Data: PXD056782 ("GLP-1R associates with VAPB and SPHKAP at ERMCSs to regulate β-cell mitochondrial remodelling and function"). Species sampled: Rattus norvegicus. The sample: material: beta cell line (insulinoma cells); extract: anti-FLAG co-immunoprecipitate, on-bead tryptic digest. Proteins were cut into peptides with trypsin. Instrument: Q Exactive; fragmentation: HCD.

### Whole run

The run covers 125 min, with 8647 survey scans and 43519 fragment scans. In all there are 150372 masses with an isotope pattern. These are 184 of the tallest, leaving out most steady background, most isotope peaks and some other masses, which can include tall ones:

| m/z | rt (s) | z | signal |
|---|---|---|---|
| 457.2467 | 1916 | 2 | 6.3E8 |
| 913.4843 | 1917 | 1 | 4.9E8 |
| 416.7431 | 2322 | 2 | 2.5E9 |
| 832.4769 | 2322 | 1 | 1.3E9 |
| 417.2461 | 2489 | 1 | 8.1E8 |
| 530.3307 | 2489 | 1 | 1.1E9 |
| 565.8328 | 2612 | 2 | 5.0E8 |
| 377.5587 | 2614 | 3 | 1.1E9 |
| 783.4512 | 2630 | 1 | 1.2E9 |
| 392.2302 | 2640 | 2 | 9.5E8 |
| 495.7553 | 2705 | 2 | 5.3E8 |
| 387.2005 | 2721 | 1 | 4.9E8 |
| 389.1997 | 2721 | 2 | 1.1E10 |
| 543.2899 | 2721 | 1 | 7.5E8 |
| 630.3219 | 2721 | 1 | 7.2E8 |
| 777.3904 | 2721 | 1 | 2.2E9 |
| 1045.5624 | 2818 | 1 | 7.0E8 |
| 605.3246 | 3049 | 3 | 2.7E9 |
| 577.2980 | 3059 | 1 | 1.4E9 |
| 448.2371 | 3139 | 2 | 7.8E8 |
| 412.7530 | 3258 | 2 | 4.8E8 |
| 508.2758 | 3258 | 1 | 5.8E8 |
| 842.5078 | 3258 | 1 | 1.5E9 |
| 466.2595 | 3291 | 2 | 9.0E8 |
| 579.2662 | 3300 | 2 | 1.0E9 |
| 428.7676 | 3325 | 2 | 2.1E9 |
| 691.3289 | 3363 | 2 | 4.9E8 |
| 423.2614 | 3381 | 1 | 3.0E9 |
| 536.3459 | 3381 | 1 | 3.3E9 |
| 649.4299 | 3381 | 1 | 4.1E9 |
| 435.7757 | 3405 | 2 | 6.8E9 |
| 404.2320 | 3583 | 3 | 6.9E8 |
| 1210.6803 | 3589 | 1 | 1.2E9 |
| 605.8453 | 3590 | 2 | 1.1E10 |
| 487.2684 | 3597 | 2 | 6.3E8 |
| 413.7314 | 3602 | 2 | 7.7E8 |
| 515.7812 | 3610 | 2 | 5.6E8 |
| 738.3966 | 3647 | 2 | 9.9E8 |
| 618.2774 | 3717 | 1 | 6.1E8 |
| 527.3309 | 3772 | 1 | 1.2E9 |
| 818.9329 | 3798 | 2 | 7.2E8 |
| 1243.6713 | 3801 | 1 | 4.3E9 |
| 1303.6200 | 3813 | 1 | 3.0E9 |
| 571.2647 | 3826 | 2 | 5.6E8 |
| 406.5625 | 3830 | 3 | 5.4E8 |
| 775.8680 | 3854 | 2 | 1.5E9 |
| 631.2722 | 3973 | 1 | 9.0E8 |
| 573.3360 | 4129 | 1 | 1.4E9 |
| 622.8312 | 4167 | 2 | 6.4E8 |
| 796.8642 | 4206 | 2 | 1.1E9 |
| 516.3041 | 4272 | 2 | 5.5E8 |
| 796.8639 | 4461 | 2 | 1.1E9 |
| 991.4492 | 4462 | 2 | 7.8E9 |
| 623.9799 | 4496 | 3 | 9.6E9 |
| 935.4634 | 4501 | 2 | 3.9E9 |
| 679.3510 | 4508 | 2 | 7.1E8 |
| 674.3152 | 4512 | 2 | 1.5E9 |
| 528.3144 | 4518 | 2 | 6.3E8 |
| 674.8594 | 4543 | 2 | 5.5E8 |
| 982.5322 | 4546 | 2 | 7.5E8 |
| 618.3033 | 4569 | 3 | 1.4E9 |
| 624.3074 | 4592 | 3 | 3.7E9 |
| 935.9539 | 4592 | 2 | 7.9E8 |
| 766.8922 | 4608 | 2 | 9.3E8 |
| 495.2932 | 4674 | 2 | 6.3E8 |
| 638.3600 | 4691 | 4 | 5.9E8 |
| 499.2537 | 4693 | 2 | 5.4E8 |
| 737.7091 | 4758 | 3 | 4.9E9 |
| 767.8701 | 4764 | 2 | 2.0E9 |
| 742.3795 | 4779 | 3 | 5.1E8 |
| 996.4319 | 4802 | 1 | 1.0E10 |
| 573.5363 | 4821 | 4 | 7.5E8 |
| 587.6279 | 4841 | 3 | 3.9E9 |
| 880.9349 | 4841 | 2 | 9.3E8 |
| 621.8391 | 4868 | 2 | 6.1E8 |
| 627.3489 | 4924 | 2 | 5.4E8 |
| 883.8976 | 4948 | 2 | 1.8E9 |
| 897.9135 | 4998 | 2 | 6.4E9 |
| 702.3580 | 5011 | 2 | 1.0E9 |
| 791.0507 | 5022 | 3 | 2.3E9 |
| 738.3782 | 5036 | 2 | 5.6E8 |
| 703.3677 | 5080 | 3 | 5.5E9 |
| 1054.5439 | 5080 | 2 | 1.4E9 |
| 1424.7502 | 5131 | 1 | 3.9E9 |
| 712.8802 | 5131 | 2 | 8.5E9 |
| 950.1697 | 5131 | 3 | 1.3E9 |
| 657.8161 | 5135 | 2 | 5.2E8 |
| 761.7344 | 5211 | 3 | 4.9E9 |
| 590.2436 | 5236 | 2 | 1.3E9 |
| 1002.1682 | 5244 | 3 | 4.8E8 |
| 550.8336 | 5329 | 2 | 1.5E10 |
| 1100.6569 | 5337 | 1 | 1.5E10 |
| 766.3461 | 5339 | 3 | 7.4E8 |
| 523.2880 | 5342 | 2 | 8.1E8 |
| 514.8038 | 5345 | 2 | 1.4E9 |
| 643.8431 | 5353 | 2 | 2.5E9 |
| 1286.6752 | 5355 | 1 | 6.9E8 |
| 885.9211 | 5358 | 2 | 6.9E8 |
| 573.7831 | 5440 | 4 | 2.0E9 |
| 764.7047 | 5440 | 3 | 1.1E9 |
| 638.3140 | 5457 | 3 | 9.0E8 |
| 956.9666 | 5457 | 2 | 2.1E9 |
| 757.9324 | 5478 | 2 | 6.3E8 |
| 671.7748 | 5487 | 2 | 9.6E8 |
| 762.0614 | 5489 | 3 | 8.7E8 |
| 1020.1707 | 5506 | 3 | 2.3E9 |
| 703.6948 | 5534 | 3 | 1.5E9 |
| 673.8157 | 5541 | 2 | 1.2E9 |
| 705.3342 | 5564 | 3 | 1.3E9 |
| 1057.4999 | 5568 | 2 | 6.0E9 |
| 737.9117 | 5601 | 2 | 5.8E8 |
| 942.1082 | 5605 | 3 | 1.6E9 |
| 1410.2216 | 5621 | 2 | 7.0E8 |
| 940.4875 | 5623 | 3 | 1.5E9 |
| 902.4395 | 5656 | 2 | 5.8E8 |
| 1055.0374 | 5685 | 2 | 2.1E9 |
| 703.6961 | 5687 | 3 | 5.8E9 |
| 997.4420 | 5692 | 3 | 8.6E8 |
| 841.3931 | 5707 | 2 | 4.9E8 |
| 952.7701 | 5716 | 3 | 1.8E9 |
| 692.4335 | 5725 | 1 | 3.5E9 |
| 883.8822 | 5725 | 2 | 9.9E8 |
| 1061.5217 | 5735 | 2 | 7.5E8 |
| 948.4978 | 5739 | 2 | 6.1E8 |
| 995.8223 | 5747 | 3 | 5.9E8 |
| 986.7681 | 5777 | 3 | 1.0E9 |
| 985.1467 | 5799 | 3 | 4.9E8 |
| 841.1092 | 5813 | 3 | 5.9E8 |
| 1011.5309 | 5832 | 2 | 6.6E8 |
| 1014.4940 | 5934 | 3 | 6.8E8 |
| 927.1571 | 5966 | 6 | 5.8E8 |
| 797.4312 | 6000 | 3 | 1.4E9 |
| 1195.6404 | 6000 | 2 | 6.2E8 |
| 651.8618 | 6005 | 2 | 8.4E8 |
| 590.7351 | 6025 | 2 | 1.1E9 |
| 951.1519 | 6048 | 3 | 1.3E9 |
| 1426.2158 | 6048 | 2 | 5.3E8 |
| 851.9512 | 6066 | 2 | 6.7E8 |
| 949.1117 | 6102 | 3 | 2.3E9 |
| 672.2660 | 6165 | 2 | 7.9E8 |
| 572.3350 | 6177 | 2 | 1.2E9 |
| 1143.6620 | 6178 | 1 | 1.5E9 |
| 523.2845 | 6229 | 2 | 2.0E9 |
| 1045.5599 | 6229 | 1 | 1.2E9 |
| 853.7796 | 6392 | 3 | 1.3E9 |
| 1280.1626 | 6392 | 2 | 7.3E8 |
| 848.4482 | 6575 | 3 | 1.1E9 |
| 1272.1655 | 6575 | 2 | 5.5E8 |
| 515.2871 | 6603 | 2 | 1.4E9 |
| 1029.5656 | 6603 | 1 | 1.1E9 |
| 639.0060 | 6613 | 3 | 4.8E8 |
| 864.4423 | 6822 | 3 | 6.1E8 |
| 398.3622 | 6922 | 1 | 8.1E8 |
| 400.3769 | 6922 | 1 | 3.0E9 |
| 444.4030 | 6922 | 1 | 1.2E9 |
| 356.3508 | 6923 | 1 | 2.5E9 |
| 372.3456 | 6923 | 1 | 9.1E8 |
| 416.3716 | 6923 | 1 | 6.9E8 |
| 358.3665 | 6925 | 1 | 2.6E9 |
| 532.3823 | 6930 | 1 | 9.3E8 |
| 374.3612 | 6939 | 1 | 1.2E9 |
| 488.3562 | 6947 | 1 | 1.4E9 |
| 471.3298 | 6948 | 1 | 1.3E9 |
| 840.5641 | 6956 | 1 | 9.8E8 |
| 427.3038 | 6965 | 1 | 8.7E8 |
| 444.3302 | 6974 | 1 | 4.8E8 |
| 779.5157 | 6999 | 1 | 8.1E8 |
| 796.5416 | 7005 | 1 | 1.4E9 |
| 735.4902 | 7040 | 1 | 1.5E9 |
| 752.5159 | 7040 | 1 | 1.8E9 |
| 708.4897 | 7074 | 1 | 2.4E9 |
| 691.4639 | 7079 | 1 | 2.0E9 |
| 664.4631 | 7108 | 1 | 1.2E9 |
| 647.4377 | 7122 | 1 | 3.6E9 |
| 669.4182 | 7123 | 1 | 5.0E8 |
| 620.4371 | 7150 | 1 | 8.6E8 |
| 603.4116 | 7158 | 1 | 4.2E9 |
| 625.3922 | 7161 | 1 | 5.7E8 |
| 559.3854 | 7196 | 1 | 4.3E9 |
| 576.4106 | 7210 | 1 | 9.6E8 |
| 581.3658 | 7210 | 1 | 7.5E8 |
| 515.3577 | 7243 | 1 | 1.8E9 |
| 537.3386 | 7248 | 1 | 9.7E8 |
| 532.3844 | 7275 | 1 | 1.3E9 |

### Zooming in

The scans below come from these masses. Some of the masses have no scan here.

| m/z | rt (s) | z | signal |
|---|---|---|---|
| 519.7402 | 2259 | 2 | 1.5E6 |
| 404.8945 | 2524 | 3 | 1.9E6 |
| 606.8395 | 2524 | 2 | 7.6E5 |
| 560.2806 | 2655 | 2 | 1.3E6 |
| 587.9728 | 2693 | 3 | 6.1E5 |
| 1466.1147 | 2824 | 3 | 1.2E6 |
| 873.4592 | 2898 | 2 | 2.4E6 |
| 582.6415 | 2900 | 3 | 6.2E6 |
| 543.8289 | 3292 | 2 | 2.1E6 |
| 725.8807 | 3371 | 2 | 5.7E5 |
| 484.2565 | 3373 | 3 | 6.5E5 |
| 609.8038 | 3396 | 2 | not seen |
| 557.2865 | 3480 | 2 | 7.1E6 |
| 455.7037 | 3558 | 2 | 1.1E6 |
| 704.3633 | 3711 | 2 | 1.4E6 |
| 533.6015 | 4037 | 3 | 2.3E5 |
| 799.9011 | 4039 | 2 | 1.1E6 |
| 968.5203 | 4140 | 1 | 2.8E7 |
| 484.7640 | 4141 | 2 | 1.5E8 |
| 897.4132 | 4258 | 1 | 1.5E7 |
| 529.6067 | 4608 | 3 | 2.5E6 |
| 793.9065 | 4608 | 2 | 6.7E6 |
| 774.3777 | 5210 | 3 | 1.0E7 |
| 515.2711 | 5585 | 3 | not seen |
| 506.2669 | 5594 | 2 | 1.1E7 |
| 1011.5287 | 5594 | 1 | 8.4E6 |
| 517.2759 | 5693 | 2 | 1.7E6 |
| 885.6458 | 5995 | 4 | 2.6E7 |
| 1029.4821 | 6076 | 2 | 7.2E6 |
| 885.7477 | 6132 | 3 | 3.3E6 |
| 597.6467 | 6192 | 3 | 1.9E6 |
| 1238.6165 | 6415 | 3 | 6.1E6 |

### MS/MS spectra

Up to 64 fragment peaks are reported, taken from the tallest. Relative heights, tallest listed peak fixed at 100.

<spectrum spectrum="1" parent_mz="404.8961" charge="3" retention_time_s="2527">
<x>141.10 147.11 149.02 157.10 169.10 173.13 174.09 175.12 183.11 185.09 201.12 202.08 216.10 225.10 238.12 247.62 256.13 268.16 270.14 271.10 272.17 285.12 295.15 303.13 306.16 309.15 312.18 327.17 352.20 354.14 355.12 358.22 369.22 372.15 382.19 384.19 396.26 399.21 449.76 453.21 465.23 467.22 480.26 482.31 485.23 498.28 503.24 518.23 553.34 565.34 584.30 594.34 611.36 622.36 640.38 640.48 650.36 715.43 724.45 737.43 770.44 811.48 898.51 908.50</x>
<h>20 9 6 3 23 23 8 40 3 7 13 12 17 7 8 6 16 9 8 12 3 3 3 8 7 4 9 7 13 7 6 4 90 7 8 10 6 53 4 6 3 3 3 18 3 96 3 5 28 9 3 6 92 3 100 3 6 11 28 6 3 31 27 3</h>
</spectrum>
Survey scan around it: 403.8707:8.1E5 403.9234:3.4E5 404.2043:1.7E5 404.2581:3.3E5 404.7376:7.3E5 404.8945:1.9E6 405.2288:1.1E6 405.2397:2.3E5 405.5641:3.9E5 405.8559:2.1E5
Candidates:
1. VTNSSIIVSHR (very high, 99%)
Fragment ions: 173.13: a2; 174.09: int(NS-CO); 175.12: y1; 183.11: b2-H2O; 201.12: b2; 202.08: int(NS); 216.10: int(TN); 225.10: int(SH); 285.12: int(TNS-H2O); 295.15: y2-NH3; 303.13: int(TNS); 312.18: y2; 382.19: y3-NH3; 384.19: b4-H2O; 399.21: y3; 449.76: y8²⁺; 480.26: y4-H2O; 498.28: y4; 584.30: b6-H2O; 594.34: y5-NH3; 611.36: y5; 724.45: y6; 811.48: y7; 898.51: y8

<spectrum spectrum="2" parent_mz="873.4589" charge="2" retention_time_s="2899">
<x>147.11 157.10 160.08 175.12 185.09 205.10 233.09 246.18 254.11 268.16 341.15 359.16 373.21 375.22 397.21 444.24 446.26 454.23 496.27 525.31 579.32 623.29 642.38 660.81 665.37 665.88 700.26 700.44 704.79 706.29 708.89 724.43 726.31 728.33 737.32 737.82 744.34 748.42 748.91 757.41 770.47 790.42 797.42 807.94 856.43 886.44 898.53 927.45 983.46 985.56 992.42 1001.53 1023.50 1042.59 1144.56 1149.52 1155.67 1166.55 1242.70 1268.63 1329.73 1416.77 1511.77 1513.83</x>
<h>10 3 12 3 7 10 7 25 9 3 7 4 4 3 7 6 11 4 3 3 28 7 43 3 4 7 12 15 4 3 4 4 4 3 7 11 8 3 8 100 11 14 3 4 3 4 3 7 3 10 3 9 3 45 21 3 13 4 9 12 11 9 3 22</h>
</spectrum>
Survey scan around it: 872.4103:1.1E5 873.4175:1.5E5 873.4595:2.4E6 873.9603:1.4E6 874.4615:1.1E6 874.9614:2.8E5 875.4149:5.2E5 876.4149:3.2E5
Candidates:
1. MTPSSSLGSQKPVAEVK (very high, 99%)
Fragment ions: 147.11: y1; 157.10: int(PS-CO); 185.09: int(PS); 205.10: a2; 233.09: b2; 246.18: y2; 268.16: int(PVA); 359.16: int(PSSS); 375.22: y3; 397.21: int(PVAE); 446.26: y4; 496.27: int(PVAEV); 642.38: y6; 665.37: y13²⁺; 708.89: y14²⁺; 748.42: y15-H2O²⁺; 748.91: y15-NH3²⁺; 757.41: y15²⁺; 770.47: y7; 807.94: y16²⁺; 898.53: y8; 985.56: y9; 1042.59: y10; 1155.67: y11; 1242.70: y12; 1329.73: y13; 1416.77: y14; 1513.83: y15

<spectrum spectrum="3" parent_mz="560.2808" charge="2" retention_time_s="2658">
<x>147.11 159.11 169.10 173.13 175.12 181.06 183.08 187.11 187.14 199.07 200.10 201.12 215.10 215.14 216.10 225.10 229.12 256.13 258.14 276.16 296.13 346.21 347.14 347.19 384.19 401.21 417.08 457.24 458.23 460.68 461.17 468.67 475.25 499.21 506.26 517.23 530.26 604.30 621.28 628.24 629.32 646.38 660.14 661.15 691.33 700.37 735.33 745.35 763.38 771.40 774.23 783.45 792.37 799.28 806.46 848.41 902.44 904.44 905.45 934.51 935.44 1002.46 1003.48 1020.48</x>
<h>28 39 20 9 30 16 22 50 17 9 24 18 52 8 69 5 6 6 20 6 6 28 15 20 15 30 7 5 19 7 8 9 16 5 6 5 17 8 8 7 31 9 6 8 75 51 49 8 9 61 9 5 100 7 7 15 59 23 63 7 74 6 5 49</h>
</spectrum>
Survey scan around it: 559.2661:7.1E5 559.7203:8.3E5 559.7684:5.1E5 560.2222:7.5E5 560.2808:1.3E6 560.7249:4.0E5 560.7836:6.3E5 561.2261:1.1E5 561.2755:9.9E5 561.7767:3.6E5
Candidates:
1. VDLTSEQAEK (very high, 99%)
Fragment ions: 147.11: y1; 187.11: a2; 215.10: b2; 258.14: y2-H2O; 347.19: y3; 457.24: y4-H2O; 458.23: y4-NH3; 475.25: y4; 604.30: y5; 691.33: y6; 792.37: y7; 905.45: y8; 1020.48: y9

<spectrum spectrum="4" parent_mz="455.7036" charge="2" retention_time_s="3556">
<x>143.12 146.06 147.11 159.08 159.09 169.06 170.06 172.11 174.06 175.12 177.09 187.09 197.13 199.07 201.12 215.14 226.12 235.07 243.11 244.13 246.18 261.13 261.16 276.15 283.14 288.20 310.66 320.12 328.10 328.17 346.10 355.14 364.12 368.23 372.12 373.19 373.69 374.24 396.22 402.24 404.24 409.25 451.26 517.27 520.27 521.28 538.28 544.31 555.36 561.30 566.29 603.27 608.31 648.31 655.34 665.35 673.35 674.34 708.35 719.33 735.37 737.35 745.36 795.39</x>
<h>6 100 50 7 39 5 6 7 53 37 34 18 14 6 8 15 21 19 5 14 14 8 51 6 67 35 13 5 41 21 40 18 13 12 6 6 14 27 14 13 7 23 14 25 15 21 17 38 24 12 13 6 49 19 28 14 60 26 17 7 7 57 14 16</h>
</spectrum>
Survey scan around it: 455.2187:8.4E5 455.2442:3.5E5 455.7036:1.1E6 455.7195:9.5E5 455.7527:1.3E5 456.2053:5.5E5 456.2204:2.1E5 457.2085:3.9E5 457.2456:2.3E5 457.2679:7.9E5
Candidates:
1. (ac)-MESM(ox)LNK (very high, 99%)
Fragment ions: 146.06: a1; 147.11: y1; 174.06: b1; 244.13: y2-NH3; 261.16: y2; 346.10: int(ESM(ox)-H2O); 364.12: int(ESM(ox)); 372.12: b3-H2O; 374.24: y3; 521.28: y4; 544.31: y5-CH4SO; 608.31: y5; 673.35: y6-CH4SO; 719.33: y6-H2O; 737.35: y6

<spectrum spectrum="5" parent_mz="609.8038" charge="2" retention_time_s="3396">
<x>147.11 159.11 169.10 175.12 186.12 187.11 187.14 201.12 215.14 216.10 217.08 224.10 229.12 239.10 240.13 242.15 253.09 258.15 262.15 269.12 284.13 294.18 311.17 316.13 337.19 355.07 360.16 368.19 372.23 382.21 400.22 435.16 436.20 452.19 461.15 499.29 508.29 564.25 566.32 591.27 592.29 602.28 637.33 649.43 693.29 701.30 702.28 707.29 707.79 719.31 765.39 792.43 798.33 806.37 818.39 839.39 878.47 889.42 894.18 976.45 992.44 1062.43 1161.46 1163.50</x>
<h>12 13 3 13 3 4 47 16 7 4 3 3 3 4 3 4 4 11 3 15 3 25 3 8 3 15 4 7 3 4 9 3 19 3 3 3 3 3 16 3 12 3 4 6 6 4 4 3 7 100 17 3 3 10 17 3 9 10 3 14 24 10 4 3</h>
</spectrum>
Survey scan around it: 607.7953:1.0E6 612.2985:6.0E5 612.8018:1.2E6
Candidates:
1. AGLSAVPADACSR with an M+1 precursor (very high, 99%)
Fragment ions: 175.12: y1; 240.13: int(GLS-H2O); 242.15: b3; 258.15: int(GLS); 262.15: y2; 284.13: int(PAD); 311.17: b4-H2O; 360.16: y7²⁺; 372.23: a5; 382.21: b5-H2O; 400.22: b5; 436.20: y4; 499.29: b6; 701.30: y7-H2O; 702.28: y7-NH3; 719.31: y7; 818.39: y8; 889.42: y9; 976.45: y10

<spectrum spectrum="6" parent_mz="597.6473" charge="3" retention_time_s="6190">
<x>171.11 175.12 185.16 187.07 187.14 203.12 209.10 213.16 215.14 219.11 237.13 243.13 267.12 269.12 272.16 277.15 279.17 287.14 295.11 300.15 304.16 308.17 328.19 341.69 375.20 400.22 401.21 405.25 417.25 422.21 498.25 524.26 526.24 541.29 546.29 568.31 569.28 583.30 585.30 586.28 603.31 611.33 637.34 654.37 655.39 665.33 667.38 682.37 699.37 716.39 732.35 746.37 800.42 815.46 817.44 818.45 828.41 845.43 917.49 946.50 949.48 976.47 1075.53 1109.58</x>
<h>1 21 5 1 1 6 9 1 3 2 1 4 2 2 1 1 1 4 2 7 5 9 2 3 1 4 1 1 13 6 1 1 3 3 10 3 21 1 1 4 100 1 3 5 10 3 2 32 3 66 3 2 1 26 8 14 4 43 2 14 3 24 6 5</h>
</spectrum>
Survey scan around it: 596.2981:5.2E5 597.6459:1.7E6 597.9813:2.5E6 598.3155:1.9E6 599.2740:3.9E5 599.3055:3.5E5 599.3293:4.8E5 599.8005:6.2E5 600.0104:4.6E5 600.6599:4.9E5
Candidates:
1. AHVNFLYMVLGELER (very high, 99%)
Fragment ions: 171.11: int(LG); 175.12: y1; 185.16: int(VL-CO); 187.07: int(GE); 209.10: b2; 213.16: int(VL); 215.14: int(EL-CO); 237.13: int(HV); 243.13: int(EL); 267.12: int(YM-CO); 277.15: int(LY); 287.14: y2-NH3; 295.11: int(YM); 300.15: int(LGE); 304.16: y2; 308.17: b3; 341.69: b6²⁺; 375.20: int(NFL); 400.22: y3-NH3; 417.25: y3; 422.21: b4; 498.25: int(HVNF); 541.29: a5; 546.29: y4; 569.28: b5; 585.30: y5-H2O; 586.28: y5-NH3; 603.31: y5; 654.37: a6; 665.33: b6-NH3; 682.37: b6; 699.37: y6-NH3; 716.39: y6; 815.46: y7; 828.41: b7-NH3; 845.43: b7; 946.50: y8; 976.47: b8; 1075.53: b9

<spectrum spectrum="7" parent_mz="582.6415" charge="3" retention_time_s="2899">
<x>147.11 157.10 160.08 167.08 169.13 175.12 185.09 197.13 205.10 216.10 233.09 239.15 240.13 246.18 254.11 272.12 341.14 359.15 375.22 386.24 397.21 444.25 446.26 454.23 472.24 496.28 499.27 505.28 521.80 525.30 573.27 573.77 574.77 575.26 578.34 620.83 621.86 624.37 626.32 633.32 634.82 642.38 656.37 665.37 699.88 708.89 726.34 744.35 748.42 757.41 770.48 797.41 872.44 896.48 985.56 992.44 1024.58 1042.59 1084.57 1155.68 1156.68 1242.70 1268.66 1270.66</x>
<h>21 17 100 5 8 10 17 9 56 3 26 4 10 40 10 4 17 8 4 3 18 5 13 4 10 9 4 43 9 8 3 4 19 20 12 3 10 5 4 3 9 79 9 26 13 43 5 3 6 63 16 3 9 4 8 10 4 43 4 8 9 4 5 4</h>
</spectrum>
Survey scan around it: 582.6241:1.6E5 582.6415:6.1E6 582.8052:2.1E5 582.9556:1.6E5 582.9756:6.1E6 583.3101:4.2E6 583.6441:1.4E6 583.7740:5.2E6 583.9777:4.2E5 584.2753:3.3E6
The same neutral mass as scan 2, in a different charge state and at about the same time. Shared peaks include that scan's y7, y9, y10, y11, y12, y13²⁺, y14²⁺ and y15²⁺.
Candidates:
1. MTPSSSLGSQKPVAEVK (very high, 99%)
Fragment ions: 147.11: y1; 157.10: int(PS-CO); 167.08: int(PS-H2O); 169.13: int(PV-CO); 185.09: int(PS); 197.13: int(PV); 205.10: a2; 216.10: int(SQ); 233.09: b2; 246.18: y2; 254.11: int(PSS-H2O); 272.12: int(PSS); 359.15: int(PSSS); 375.22: y3; 397.21: int(PVAE); 446.26: y4; 472.24: int(PSSSL); 496.28: int(PVAEV); 505.28: y15³⁺; 521.80: y10²⁺; 578.34: y11²⁺; 621.86: y12²⁺; 624.37: y6-H2O; 642.38: y6; 656.37: y13-H2O²⁺; 665.37: y13²⁺; 699.88: y14-H2O²⁺; 708.89: y14²⁺; 748.42: y15-H2O²⁺; 757.41: y15²⁺; 770.48: y7; 985.56: y9; 1024.58: y10-H2O; 1042.59: y10; 1155.68: y11; 1156.68: y11 isotope; 1242.70: y12

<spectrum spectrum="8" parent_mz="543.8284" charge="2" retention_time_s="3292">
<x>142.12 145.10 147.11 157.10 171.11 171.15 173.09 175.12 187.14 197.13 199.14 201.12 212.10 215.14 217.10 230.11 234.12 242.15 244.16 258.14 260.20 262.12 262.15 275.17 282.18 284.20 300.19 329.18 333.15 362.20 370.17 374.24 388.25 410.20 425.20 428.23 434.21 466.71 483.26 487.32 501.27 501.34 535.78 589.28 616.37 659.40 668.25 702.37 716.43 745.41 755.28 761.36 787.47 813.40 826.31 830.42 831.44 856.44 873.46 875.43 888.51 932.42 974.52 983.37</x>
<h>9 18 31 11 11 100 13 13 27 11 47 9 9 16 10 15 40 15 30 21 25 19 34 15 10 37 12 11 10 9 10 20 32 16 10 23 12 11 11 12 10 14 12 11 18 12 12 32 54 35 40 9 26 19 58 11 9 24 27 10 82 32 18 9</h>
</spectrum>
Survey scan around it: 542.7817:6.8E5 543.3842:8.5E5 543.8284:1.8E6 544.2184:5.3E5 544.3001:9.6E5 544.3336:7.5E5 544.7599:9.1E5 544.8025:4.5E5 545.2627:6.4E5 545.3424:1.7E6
Candidates:
1. VVTAGSAILQK (very high, 99%)
Fragment ions: 147.11: y1; 171.15: a2; 199.14: b2; 212.10: int(TAG-H2O); 230.11: int(TAG); 258.14: y2-NH3; 275.17: y2; 282.18: b3-H2O; 300.19: b3; 329.18: int(VTAG); 388.25: y3; 501.34: y4; 659.40: y6; 716.43: y7; 787.47: y8; 888.51: y9

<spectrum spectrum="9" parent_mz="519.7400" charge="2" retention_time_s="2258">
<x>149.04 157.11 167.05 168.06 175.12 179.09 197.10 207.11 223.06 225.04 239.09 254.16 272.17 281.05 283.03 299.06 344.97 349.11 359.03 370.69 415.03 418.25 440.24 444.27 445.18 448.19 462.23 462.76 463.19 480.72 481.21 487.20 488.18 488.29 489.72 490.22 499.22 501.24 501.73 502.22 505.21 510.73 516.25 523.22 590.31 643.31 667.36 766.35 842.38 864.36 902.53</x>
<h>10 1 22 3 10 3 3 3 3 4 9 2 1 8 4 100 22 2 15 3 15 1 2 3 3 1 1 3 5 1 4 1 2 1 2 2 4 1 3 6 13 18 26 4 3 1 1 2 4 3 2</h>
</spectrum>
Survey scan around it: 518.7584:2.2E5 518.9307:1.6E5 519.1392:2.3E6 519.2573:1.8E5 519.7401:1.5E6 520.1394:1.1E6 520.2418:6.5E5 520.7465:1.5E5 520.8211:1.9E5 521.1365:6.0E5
Candidates: no confident match

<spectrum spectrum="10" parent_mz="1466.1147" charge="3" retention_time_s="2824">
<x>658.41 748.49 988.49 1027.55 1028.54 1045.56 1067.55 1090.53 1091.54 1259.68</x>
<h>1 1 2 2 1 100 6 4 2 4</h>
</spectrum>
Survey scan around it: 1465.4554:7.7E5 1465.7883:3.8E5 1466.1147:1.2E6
Candidates: none found

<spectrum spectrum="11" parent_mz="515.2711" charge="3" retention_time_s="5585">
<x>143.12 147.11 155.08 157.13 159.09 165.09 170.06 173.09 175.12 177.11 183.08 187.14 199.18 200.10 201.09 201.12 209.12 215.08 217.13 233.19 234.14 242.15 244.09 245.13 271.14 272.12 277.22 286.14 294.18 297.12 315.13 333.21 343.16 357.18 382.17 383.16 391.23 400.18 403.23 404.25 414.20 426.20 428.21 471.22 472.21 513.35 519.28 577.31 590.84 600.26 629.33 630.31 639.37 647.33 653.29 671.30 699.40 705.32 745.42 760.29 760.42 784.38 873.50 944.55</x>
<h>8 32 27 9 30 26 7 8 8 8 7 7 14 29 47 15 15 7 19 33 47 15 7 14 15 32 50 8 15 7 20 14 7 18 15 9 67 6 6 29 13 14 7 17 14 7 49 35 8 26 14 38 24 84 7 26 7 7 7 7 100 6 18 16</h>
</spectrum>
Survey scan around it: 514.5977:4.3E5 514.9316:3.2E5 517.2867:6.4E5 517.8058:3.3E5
Candidates:
1. GAAAEAEAILQDAVSK (very high, 99%)
Fragment ions: 147.11: y1; 173.09: int(AE-CO); 183.08: int(AE-H2O); 200.10: b3; 201.09: int(AE); 234.14: y2; 242.15: int(LQ); 244.09: int(QD); 271.14: b4; 272.12: int(AAE); 286.14: int(DAV); 315.13: int(QDA); 333.21: y3; 343.16: int(AAAE); 357.18: int(LQD); 382.17: b5-H2O; 400.18: b5; 404.25: y4; 414.20: int(QDAV); 428.21: int(LQDA); 471.22: b6; 519.28: y5; 600.26: b7; 629.33: y6-H2O; 630.31: y6-NH3; 647.33: y6; 653.29: b8-H2O; 671.30: b8; 760.42: y7; 784.38: b9; 873.50: y8; 944.55: y9

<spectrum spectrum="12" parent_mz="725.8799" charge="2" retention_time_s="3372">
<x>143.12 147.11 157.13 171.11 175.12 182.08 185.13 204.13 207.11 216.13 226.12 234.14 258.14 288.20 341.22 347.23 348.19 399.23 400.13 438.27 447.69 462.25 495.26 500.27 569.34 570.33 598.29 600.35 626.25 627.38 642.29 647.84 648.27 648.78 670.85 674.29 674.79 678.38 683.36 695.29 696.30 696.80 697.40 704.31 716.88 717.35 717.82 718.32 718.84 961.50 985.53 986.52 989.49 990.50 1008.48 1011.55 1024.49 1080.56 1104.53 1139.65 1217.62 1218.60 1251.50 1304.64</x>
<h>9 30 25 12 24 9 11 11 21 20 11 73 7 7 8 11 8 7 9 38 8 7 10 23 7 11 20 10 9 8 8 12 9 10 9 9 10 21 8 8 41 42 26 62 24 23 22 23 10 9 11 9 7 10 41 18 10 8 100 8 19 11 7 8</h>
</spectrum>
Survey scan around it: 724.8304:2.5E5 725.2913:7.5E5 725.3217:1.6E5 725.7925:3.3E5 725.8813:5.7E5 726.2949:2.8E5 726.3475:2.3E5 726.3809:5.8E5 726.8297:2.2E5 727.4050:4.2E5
Candidates:
1. RLEGIQYEDISK (very high, 99%)
Fragment ions: 147.11: y1; 216.13: y2-H2O; 234.14: y2; 347.23: y3; 399.23: b3; 462.25: y4; 495.26: b8²⁺; 569.34: b5; 647.84: y11²⁺; 697.40: b6; 716.88: parent-H2O²⁺; 989.49: b8; 1104.53: b9; 1217.62: b10; 1304.64: b11

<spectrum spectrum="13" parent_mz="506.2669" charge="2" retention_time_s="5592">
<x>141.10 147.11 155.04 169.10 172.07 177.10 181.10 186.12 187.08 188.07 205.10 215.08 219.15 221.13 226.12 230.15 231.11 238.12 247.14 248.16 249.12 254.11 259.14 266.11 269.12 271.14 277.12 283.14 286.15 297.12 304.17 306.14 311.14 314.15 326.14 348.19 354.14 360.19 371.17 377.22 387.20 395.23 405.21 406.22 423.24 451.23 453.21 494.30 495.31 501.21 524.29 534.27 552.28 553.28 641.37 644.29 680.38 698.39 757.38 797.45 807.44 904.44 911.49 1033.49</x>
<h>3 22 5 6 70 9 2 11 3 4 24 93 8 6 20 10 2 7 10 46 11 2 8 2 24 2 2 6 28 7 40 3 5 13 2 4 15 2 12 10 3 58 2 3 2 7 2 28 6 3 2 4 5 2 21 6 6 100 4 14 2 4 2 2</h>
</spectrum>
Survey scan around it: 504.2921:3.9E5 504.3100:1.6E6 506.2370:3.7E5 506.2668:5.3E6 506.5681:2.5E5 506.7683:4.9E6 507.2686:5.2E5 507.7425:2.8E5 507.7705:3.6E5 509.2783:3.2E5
Candidates:
1. (carb)-GNVGFVFTK (high, 85%)
Fragment ions: 147.11: y1; 177.10: int(GF-CO); 187.08: a2; 205.10: int(GF); 215.08: b2; 219.15: int(FV-CO); 221.13: int(FT-CO); 230.15: y2-H2O; 231.11: int(FT-H2O); 247.14: int(FV); 248.16: y2; 249.12: int(FT); 271.14: int(NVG); 286.15: a3; 297.12: b3-NH3; 304.17: int(VGF); 314.15: b3; 348.19: int(VFT); 354.14: b4-NH3; 371.17: b4; 377.22: y3-H2O; 395.23: y3; 451.23: int(GFVF); 494.30: y4; 501.21: b5-NH3; 641.37: y5; 680.38: y6-H2O; 698.39: y6; 797.45: y7; 911.49: y8

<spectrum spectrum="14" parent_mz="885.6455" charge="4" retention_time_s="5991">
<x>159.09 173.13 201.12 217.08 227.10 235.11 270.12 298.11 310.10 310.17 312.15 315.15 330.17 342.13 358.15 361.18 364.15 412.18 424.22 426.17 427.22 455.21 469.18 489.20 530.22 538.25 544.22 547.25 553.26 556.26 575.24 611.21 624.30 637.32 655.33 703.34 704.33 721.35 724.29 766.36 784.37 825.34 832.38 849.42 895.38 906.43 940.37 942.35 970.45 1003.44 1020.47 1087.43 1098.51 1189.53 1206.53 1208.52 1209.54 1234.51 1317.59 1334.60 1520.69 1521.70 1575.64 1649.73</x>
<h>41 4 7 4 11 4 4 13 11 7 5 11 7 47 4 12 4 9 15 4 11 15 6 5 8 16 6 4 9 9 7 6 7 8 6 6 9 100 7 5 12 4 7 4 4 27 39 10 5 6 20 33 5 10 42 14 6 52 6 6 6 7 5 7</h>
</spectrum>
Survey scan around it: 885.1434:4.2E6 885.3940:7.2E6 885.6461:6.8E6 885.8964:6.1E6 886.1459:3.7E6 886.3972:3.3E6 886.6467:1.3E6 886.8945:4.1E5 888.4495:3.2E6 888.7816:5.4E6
Candidates: unidentified

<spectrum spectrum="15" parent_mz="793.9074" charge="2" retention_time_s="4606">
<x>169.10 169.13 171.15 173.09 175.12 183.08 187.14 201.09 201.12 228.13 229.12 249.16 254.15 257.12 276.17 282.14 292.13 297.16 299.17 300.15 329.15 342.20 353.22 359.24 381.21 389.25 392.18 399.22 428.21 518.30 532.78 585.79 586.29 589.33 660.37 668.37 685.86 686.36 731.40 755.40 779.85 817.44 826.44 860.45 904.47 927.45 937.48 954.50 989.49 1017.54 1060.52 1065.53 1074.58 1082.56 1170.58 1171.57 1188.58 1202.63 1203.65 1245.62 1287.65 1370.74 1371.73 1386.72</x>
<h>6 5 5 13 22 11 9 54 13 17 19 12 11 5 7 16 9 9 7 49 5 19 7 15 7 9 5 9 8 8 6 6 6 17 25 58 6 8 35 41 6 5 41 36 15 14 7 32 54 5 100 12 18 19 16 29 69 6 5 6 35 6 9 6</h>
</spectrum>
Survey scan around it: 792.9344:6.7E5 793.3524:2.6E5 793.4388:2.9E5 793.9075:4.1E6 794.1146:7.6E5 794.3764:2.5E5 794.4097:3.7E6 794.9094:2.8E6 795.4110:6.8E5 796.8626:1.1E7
Candidates:
1. EAVVQAEEAAAEITR (very high, 99%)
Fragment ions: 173.09: a2; 175.12: y1; 183.08: b2-H2O; 201.09: b2; 228.13: int(VQ); 276.17: y2; 282.14: b3-H2O; 299.17: int(VQA); 300.15: b3; 329.15: int(QAE); 381.21: b4-H2O; 389.25: y3; 399.22: b4; 428.21: int(VQAE); 518.30: y4; 585.79: y11-H2O²⁺; 586.29: y11-NH3²⁺; 589.33: y5; 660.37: y6; 731.40: y7; 860.45: y8; 989.49: y9; 1060.52: y10; 1170.58: y11-H2O; 1171.57: y11-NH3; 1188.58: y11; 1287.65: y12; 1386.72: y13
Probably co-isolated: TLPAQGLSTAEVLER/2 at m/z 792.93, with 817.44: y7; 904.47: y8; 1074.58: y10; 1202.63: y11

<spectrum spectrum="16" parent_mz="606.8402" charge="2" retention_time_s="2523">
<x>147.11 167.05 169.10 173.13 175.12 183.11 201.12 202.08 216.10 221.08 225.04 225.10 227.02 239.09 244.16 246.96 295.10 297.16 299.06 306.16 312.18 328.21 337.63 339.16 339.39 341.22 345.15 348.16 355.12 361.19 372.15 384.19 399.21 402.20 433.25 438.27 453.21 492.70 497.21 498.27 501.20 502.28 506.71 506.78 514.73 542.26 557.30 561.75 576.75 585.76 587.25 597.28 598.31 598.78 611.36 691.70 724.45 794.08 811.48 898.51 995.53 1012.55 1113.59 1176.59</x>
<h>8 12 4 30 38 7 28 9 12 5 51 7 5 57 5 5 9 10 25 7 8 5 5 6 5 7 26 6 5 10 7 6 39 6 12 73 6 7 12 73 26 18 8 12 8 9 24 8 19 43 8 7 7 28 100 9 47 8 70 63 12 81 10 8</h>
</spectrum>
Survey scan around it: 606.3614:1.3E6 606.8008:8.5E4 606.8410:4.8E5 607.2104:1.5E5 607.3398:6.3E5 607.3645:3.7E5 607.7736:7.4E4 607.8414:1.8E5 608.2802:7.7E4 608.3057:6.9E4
The same neutral mass as scan 1, at another charge and at about the same time. Shared peaks include scan 1's y1, y2, y3, y4, y5, y6, y7 and y8.
Candidates:
1. VTNSSIIVSHR (very high, 99%)
Fragment ions: 173.13: a2; 175.12: y1; 183.11: b2-H2O; 201.12: b2; 202.08: int(NS); 216.10: int(TN); 225.10: int(SH); 297.16: b3-H2O; 312.18: y2; 384.19: b4-H2O; 399.21: y3; 402.20: b4; 498.27: y4; 506.78: y9²⁺; 557.30: y10²⁺; 611.36: y5; 724.45: y6; 811.48: y7; 898.51: y8; 995.53: y9-NH3; 1012.55: y9; 1113.59: y10

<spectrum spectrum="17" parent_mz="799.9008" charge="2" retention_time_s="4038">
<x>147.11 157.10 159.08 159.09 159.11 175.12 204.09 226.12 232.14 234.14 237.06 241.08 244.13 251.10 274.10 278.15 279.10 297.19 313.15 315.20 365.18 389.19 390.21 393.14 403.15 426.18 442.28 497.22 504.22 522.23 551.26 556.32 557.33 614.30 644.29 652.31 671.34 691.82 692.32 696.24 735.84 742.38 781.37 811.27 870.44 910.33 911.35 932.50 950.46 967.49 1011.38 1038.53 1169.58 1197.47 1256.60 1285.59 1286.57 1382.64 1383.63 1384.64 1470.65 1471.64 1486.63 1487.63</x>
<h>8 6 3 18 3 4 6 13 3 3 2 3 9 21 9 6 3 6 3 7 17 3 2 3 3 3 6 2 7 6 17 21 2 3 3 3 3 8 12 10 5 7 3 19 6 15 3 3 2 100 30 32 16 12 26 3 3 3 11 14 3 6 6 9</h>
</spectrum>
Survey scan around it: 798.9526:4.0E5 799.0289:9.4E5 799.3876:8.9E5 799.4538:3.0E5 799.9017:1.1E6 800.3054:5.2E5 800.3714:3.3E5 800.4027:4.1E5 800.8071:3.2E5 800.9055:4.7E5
Candidates:
1. VGSVSMAPQADNPLGR (very high, 99%)
Fragment ions: 157.10: b2; 175.12: y1; 226.12: b3-H2O; 232.14: y2; 244.13: b3; 389.19: int(VSMA); 442.28: y4; 556.32: y5; 614.30: b7-H2O; 671.34: y6; 742.38: y7; 870.44: y8; 950.46: y9-NH3; 967.49: y9; 1038.53: y10; 1169.58: y11; 1256.60: y12

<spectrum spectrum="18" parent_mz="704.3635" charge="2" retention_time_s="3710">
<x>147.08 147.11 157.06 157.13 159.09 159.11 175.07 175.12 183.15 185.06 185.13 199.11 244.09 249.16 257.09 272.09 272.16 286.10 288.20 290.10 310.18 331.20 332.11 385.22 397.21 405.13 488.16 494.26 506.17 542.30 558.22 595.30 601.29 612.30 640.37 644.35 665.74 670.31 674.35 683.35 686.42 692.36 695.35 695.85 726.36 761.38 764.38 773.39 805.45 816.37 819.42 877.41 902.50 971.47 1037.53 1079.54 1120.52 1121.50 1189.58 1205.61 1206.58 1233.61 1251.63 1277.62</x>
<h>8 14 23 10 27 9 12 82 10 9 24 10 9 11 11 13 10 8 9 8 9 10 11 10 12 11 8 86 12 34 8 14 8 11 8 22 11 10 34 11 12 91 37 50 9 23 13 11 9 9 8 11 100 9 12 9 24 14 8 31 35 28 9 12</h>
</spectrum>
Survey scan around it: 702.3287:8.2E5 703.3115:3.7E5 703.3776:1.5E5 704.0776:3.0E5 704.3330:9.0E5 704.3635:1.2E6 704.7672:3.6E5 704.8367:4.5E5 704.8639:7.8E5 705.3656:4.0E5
Candidates:
1. IASLEVENQNLR plus a sodium ion in place of a proton (+21.982 Da), site not determined (high, 90%)
Fragment ions: 157.13: a2; 175.12: y1; 185.13: b2; 272.16: b3; 288.20: y2; 385.22: y3-NH3; 612.30: y10²⁺; 644.35: y5; 695.35: parent-H2O²⁺; 695.85: parent-NH3²⁺; 764.38: b7; 773.39: y6; 1120.52: b10; 1205.61: y10-H2O; 1206.58: y10-NH3; 1233.61: b11; 1277.62: y11-NH3

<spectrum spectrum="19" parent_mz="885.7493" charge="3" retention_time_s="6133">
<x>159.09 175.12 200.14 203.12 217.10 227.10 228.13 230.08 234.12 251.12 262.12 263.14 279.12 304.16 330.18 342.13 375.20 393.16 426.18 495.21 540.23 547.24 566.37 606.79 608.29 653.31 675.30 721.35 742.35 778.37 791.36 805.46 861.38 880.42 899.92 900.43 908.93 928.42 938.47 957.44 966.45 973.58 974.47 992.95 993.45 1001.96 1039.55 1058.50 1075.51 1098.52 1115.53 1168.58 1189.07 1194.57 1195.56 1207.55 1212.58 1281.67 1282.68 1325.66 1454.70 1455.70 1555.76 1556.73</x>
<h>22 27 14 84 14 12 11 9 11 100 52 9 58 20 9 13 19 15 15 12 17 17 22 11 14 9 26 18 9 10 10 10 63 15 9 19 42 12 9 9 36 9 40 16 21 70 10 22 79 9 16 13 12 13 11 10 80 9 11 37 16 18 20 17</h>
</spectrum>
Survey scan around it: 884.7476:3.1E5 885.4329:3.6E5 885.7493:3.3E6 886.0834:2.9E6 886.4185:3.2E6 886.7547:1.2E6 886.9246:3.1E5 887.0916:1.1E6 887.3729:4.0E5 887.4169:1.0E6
Candidates:
1. FMFNIADGGFTELHTLWQNEER (very high, 99%)
Fragment ions: 159.09: Imm-W; 175.12: y1; 200.14: int(NI-CO); 228.13: int(NI); 230.08: int(DGG); 234.12: int(FN-CO); 251.12: a2; 262.12: int(FN); 279.12: b2; 304.16: y2; 375.20: int(FNI); 393.16: int(MFN); 426.18: b3; 540.23: b4; 547.24: y4; 606.79: y9²⁺; 653.31: b5; 675.30: y5; 778.37: y12²⁺; 861.38: y6; 880.42: y14²⁺; 899.92: y15-H2O²⁺; 900.43: y15-NH3²⁺; 908.93: y15²⁺; 957.44: y7-NH3; 966.45: y16²⁺; 974.47: y7; 992.95: y17-H2O²⁺; 993.45: y17-NH3²⁺; 1001.96: y17²⁺; 1058.50: y18²⁺; 1075.51: y8; 1115.53: y19²⁺; 1189.07: y20²⁺; 1194.57: y9-H2O; 1195.56: y9-NH3; 1212.58: y9; 1325.66: y10; 1454.70: y11; 1455.70: y11 isotope; 1555.76: y12

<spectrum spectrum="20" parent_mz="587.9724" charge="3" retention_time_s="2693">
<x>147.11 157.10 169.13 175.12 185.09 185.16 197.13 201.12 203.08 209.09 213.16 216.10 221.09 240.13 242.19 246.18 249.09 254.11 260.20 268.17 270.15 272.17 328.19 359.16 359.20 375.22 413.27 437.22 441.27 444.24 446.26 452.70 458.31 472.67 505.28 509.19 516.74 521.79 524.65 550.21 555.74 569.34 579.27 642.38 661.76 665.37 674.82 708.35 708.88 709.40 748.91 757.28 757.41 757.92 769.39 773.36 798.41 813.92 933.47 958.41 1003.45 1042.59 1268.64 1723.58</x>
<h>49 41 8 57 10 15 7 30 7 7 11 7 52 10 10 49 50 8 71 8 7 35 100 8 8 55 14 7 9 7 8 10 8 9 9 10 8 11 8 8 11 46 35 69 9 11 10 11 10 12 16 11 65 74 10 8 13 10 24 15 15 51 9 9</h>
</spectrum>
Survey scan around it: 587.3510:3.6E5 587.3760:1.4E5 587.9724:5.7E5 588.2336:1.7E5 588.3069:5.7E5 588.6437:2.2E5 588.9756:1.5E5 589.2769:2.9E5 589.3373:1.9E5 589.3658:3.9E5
Relative to scan 2, the neutral mass is about 15.99 Da heavier. Shared peaks include that scan's y2, y3, y4, y6, y10, y13²⁺, y14²⁺ and y15²⁺. Moved by the same mass: that scan's b2 to 249.09.
Candidates:
1. M(ox)TPSSSLGSQKPVAEVK (very high, 99%)
Fragment ions: 147.11: y1; 185.09: b2-CH4SO; 221.09: a2; 246.18: y2; 249.09: b2; 268.17: int(PVA); 359.16: int(PSSS); 375.22: y3; 446.26: y4; 505.28: y15³⁺; 521.79: y10²⁺; 569.34: y11-H2O²⁺; 642.38: y6; 665.37: y13²⁺; 708.88: y14²⁺; 748.91: y15-NH3²⁺; 757.41: y15²⁺; 757.92: y15²⁺ isotope; 1042.59: y10

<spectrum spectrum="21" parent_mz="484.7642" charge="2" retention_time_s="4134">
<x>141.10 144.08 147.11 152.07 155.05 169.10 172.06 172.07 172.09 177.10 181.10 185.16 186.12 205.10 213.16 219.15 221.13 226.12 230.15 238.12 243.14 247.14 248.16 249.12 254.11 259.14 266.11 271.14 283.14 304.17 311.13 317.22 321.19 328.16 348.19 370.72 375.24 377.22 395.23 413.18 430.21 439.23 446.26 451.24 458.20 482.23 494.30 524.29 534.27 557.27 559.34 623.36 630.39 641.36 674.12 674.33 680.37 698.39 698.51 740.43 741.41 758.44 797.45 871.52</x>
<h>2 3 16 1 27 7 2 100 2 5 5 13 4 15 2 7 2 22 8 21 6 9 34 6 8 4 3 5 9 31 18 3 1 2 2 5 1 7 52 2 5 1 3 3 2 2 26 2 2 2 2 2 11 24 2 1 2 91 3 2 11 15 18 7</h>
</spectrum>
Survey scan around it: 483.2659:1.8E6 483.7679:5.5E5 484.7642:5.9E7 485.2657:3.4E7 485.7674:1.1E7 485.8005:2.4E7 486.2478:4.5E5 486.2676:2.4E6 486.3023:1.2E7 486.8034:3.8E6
Compared with scan 13, this peptide measures about 43.01 Da lighter. Shared peaks include scan 13's y1, y2, y3, y4, y5, y6 and y7. Moved by the same mass: that scan's b2 to 172.07, b3 to 271.14, b4 to 328.16.
Candidates:
1. GNVGFVFTK (very high, 99%)
Fragment ions: 144.08: a2; 147.11: y1; 155.05: b2-NH3; 172.07: b2; 177.10: int(GF-CO); 205.10: int(GF); 219.15: int(FV-CO); 221.13: int(FT-CO); 230.15: y2-H2O; 243.14: a3; 247.14: int(FV); 248.16: y2; 249.12: int(FT); 254.11: b3-NH3; 271.14: b3; 304.17: int(VGF); 311.13: b4-NH3; 328.16: b4; 348.19: int(VFT); 377.22: y3-H2O; 395.23: y3; 451.24: int(GFVF); 458.20: b5-NH3; 494.30: y4; 557.27: b6-NH3; 623.36: y5-H2O; 641.36: y5; 698.39: y6; 797.45: y7

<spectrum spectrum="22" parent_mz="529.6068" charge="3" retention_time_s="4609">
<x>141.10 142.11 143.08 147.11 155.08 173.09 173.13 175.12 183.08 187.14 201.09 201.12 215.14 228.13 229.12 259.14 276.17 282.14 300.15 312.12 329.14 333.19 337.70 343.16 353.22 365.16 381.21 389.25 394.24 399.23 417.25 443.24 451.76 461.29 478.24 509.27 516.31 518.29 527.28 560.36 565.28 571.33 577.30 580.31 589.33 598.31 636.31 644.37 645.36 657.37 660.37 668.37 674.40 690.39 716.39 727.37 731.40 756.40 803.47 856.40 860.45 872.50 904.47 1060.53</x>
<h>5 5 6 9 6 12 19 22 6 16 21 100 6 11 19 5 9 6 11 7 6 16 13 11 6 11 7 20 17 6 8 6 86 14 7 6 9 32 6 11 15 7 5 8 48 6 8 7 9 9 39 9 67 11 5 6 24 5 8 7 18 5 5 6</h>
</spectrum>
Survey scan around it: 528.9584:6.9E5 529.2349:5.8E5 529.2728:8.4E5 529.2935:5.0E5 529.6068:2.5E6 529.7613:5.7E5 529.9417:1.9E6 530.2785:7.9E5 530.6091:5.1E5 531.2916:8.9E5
The same neutral mass as scan 15, in a different charge state and at about the same time. The peaks in common include scan 15's y2, y3, y4, y5, y6, y7, y8 and y10.
Candidates:
1. EAVVQAEEAAAEITR (very high, 99%)
Fragment ions: 173.09: a2; 175.12: y1; 183.08: b2-H2O; 201.09: b2; 259.14: y2-NH3; 276.17: y2; 282.14: b3-H2O; 300.15: b3; 329.14: int(QAE); 343.16: int(EAAA); 381.21: b4-H2O; 389.25: y3; 509.27: b5-H2O; 518.29: y4; 527.28: b5; 571.33: y5-H2O; 580.31: b6-H2O; 589.33: y5; 598.31: b6; 660.37: y6; 727.37: b7; 731.40: y7; 856.40: b8; 860.45: y8; 1060.53: y10

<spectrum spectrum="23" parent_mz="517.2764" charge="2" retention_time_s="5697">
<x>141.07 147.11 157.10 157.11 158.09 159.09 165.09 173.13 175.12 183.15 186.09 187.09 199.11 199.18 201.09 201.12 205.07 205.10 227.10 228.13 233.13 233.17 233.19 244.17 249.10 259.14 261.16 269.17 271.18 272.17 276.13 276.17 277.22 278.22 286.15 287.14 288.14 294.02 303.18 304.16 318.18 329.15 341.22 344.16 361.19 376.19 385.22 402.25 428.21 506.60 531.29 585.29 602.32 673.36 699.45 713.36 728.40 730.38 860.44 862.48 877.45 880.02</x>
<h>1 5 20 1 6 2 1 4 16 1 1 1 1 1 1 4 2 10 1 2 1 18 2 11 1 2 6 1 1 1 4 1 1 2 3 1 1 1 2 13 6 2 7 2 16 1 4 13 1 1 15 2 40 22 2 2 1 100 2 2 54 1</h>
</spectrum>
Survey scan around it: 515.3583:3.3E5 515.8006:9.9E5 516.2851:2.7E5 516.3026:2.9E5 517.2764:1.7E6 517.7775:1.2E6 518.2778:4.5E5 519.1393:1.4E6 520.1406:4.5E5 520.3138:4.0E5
Candidates:
1. (carb)-LFGAAEVQR (high, 90%)
Fragment ions: 157.10: b1; 157.11: y1-H2O; 158.09: y1-NH3; 175.12: y1; 201.09: int(AE); 205.10: int(FG); 228.13: int(VQ); 276.13: int(FGA); 286.15: b2-H2O; 303.18: y2; 304.16: b2; 329.15: int(GAAE); 361.19: b3; 385.22: y3-NH3; 402.25: y3; 428.21: int(AEVQ); 531.29: y4; 585.29: y5-NH3; 602.32: y5; 673.36: y6; 713.36: b7-H2O; 730.38: y7; 877.45: y8

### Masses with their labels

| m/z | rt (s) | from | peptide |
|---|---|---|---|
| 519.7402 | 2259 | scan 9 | unknown |
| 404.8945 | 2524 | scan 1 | VTNSSIIVSHR |
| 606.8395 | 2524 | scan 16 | VTNSSIIVSHR |
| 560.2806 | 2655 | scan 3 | VDLTSEQAEK |
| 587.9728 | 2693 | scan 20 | M(ox)TPSSSLGSQKPVAEVK |
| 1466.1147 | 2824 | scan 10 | unknown |
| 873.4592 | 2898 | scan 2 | MTPSSSLGSQKPVAEVK |
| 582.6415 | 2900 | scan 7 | MTPSSSLGSQKPVAEVK |
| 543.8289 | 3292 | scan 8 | VVTAGSAILQK |
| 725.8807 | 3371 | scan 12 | RLEGIQYEDISK |
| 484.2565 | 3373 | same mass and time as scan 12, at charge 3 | RLEGIQYEDISK |
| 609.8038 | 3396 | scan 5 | AGLSAVPADACSR with an M+1 precursor |
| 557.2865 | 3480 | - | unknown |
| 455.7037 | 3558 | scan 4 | (ac)-MESM(ox)LNK |
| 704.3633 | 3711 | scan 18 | IASLEVENQNLR with a sodium ion in place of a proton (+21.982 Da) (unlocalised) |
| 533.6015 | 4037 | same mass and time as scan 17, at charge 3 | VGSVSMAPQADNPLGR |
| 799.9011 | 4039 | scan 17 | VGSVSMAPQADNPLGR |
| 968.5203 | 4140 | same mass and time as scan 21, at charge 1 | GNVGFVFTK |
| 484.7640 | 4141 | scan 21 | GNVGFVFTK |
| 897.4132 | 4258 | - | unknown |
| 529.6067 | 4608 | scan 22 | EAVVQAEEAAAEITR |
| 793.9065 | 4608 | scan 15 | EAVVQAEEAAAEITR |
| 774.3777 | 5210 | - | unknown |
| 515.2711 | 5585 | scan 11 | GAAAEAEAILQDAVSK |
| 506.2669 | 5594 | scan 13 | (carb)-GNVGFVFTK |
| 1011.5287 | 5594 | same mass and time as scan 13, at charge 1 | (carb)-GNVGFVFTK |
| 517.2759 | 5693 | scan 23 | (carb)-LFGAAEVQR |
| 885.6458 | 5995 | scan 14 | unknown |
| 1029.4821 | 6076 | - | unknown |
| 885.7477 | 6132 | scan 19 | FMFNIADGGFTELHTLWQNEER |
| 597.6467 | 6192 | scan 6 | AHVNFLYMVLGELER |
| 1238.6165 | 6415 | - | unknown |